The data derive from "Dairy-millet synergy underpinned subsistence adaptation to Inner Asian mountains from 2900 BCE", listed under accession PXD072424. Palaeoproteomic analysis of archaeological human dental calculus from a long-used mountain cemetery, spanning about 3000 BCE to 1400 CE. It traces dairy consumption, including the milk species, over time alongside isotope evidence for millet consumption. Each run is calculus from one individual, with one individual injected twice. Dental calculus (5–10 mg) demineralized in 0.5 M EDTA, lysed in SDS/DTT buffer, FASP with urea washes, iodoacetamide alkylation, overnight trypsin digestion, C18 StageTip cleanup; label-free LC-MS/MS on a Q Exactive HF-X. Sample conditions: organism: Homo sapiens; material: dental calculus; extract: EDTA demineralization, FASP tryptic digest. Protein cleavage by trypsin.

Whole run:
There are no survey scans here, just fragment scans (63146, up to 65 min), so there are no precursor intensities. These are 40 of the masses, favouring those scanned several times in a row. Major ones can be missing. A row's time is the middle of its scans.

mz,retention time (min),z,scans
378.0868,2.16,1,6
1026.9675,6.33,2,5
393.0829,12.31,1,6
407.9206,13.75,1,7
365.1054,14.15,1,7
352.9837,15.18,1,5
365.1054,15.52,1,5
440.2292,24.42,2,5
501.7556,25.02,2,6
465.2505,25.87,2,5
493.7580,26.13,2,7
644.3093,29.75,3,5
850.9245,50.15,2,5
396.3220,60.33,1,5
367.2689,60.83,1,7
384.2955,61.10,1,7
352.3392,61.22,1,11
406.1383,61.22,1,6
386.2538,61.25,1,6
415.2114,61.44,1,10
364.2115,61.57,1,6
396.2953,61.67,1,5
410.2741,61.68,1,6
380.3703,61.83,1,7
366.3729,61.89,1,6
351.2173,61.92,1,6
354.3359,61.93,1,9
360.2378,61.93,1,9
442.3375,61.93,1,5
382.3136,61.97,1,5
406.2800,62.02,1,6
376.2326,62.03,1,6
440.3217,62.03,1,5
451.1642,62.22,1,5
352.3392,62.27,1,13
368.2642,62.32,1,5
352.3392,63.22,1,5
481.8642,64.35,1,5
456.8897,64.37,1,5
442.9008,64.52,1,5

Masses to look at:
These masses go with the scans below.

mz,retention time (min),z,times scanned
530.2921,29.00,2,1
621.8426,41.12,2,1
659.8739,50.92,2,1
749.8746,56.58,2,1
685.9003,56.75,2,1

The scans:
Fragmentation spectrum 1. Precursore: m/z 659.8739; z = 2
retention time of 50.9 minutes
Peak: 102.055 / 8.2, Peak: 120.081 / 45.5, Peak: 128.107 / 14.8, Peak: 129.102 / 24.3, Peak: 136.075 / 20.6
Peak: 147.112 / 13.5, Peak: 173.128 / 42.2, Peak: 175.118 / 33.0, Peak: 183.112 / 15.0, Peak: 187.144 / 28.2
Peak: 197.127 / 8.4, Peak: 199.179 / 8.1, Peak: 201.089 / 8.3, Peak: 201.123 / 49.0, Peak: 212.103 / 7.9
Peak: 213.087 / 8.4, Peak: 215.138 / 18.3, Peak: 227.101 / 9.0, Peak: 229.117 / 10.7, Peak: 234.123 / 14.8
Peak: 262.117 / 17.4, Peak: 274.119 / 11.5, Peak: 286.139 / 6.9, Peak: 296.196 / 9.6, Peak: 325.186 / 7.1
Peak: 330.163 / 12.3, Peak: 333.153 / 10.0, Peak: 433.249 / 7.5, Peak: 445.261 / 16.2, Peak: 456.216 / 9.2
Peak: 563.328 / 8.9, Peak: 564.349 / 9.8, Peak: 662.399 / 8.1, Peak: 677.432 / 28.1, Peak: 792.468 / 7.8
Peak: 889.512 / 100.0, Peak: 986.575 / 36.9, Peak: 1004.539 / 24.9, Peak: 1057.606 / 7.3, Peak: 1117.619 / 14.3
Leading candidate: NFAPNIVIGFAR
How sure: fairly high
Ions assigned:
imm(F)	120.081
y1	175.118
int(PN)	212.103
a2	234.123
b2	262.117
int(PNI)	325.186
b3	333.153
y8++	445.261
y5	563.328
y6	662.399
y8	889.512
y9	986.575
y10	1057.606

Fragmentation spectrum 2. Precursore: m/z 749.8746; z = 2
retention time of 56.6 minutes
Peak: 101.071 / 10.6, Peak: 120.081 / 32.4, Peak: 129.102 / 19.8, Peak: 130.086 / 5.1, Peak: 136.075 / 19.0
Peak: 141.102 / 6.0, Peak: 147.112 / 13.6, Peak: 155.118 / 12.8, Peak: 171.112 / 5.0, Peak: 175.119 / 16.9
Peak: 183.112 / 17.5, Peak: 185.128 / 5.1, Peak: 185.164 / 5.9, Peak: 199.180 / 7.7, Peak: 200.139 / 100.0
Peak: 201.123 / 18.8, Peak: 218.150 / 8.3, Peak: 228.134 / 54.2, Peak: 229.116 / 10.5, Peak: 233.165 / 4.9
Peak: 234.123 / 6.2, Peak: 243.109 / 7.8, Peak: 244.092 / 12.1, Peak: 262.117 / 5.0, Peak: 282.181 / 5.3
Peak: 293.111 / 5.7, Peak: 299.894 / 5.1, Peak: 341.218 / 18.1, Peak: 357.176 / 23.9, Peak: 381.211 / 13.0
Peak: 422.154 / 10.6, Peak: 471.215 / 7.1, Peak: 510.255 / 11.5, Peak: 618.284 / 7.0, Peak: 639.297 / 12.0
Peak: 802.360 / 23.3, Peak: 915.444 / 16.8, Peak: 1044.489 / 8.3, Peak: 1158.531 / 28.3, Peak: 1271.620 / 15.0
Leading candidate: NLINEIYEEYAK
How sure: high
Ions assigned:
y1-H2O	129.102
y1-NH3	130.086
imm(Y)	136.075
y1	147.112
a2	200.139
y2-NH3	201.123
y2	218.150
b2	228.134
int(NE)	244.092
int(YE)	293.111
b3	341.218
int(INE)	357.176
y3	381.211
int(YEE)	422.154
y4	510.255
y5	639.297
y6	802.360
y7	915.444
y8	1044.489
y9	1158.531
y10	1271.620

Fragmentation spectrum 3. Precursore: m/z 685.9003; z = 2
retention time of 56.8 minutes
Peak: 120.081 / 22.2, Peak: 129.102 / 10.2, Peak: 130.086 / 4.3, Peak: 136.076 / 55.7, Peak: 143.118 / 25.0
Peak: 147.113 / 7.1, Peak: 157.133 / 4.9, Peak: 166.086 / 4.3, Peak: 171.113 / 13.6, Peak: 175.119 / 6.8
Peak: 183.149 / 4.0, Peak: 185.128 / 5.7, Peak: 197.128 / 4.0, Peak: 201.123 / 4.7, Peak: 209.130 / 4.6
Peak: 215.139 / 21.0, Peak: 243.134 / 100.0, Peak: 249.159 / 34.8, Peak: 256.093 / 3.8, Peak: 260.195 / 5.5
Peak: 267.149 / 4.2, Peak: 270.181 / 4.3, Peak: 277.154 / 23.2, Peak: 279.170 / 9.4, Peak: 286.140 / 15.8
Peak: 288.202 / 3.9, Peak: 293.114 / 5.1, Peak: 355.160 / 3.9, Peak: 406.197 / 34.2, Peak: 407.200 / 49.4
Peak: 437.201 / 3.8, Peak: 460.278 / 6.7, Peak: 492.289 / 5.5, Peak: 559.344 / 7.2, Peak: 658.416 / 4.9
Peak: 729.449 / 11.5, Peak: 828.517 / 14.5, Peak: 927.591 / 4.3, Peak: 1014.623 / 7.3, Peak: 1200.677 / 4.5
Leading candidate: GIDASVVAVVAELK
How sure: high
Ions assigned:
y1-H2O	129.102
y1-NH3	130.086
a2	143.118
y1	147.113
b2	171.113
y2	260.195
int(VVA)	270.181
b3	286.140
y4	460.278
y5	559.344
y6	658.416
y7	729.449
y8	828.517
y9	927.591
y10	1014.623
y12	1200.677

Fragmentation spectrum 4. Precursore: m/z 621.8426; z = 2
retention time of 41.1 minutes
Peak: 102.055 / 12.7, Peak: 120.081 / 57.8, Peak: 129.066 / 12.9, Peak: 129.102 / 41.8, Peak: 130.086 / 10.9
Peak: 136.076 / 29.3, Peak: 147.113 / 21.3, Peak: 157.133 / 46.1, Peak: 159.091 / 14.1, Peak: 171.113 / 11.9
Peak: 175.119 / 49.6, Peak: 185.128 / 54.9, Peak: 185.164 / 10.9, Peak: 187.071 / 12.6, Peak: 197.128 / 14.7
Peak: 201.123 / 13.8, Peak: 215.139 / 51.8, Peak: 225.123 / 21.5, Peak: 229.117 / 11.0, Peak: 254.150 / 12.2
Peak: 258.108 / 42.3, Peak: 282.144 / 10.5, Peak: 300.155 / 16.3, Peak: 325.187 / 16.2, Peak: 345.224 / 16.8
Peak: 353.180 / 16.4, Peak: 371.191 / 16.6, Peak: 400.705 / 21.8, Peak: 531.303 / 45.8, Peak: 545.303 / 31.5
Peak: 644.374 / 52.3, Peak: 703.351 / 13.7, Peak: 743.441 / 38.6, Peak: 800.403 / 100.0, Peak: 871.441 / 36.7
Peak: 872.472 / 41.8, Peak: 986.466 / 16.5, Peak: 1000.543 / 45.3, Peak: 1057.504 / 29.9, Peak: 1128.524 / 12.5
Leading candidate: ELGAEVVAEGLR
How sure: high
Ions assigned:
a1	102.055
y1	175.119
a2	215.139
b2-H2O	225.123
int(GAE)	258.108
b3-H2O	282.144
b3	300.155
y3	345.224
b4-H2O	353.180
b4	371.191
y5	545.303
y6	644.374
y7	743.441
y8	872.472
y10	1000.543

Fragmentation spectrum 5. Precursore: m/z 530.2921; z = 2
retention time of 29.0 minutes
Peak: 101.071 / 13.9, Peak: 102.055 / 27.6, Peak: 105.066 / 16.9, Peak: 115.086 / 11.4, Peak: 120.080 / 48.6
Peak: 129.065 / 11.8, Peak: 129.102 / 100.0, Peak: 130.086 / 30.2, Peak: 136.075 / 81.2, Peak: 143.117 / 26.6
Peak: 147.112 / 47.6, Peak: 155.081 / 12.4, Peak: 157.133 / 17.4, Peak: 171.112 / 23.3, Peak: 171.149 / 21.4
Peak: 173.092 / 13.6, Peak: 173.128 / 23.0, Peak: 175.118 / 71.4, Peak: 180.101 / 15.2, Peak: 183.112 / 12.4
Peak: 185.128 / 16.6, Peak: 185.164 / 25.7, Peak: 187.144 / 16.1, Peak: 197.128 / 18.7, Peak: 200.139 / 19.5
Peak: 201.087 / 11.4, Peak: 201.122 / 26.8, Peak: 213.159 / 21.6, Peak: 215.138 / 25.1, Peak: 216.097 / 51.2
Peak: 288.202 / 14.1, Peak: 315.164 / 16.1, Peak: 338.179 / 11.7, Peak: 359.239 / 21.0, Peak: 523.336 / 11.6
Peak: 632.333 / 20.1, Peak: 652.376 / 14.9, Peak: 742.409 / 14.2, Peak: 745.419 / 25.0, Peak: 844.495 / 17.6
Leading candidate: SQVLTGN(deam)AIR
How sure: fairly high
Ions assigned:
imm(Q)	101.071
y1	175.118
b2	216.097
y2	288.202
b3	315.164
y3	359.239
y6	632.333
y7	745.419

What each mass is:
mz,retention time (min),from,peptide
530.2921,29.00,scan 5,SQVLTGN(deam)AIR
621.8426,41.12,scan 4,ELGAEVVAEGLR
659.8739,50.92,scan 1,NFAPNIVIGFAR
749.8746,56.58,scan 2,NLINEIYEEYAK
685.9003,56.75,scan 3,GIDASVVAVVAELK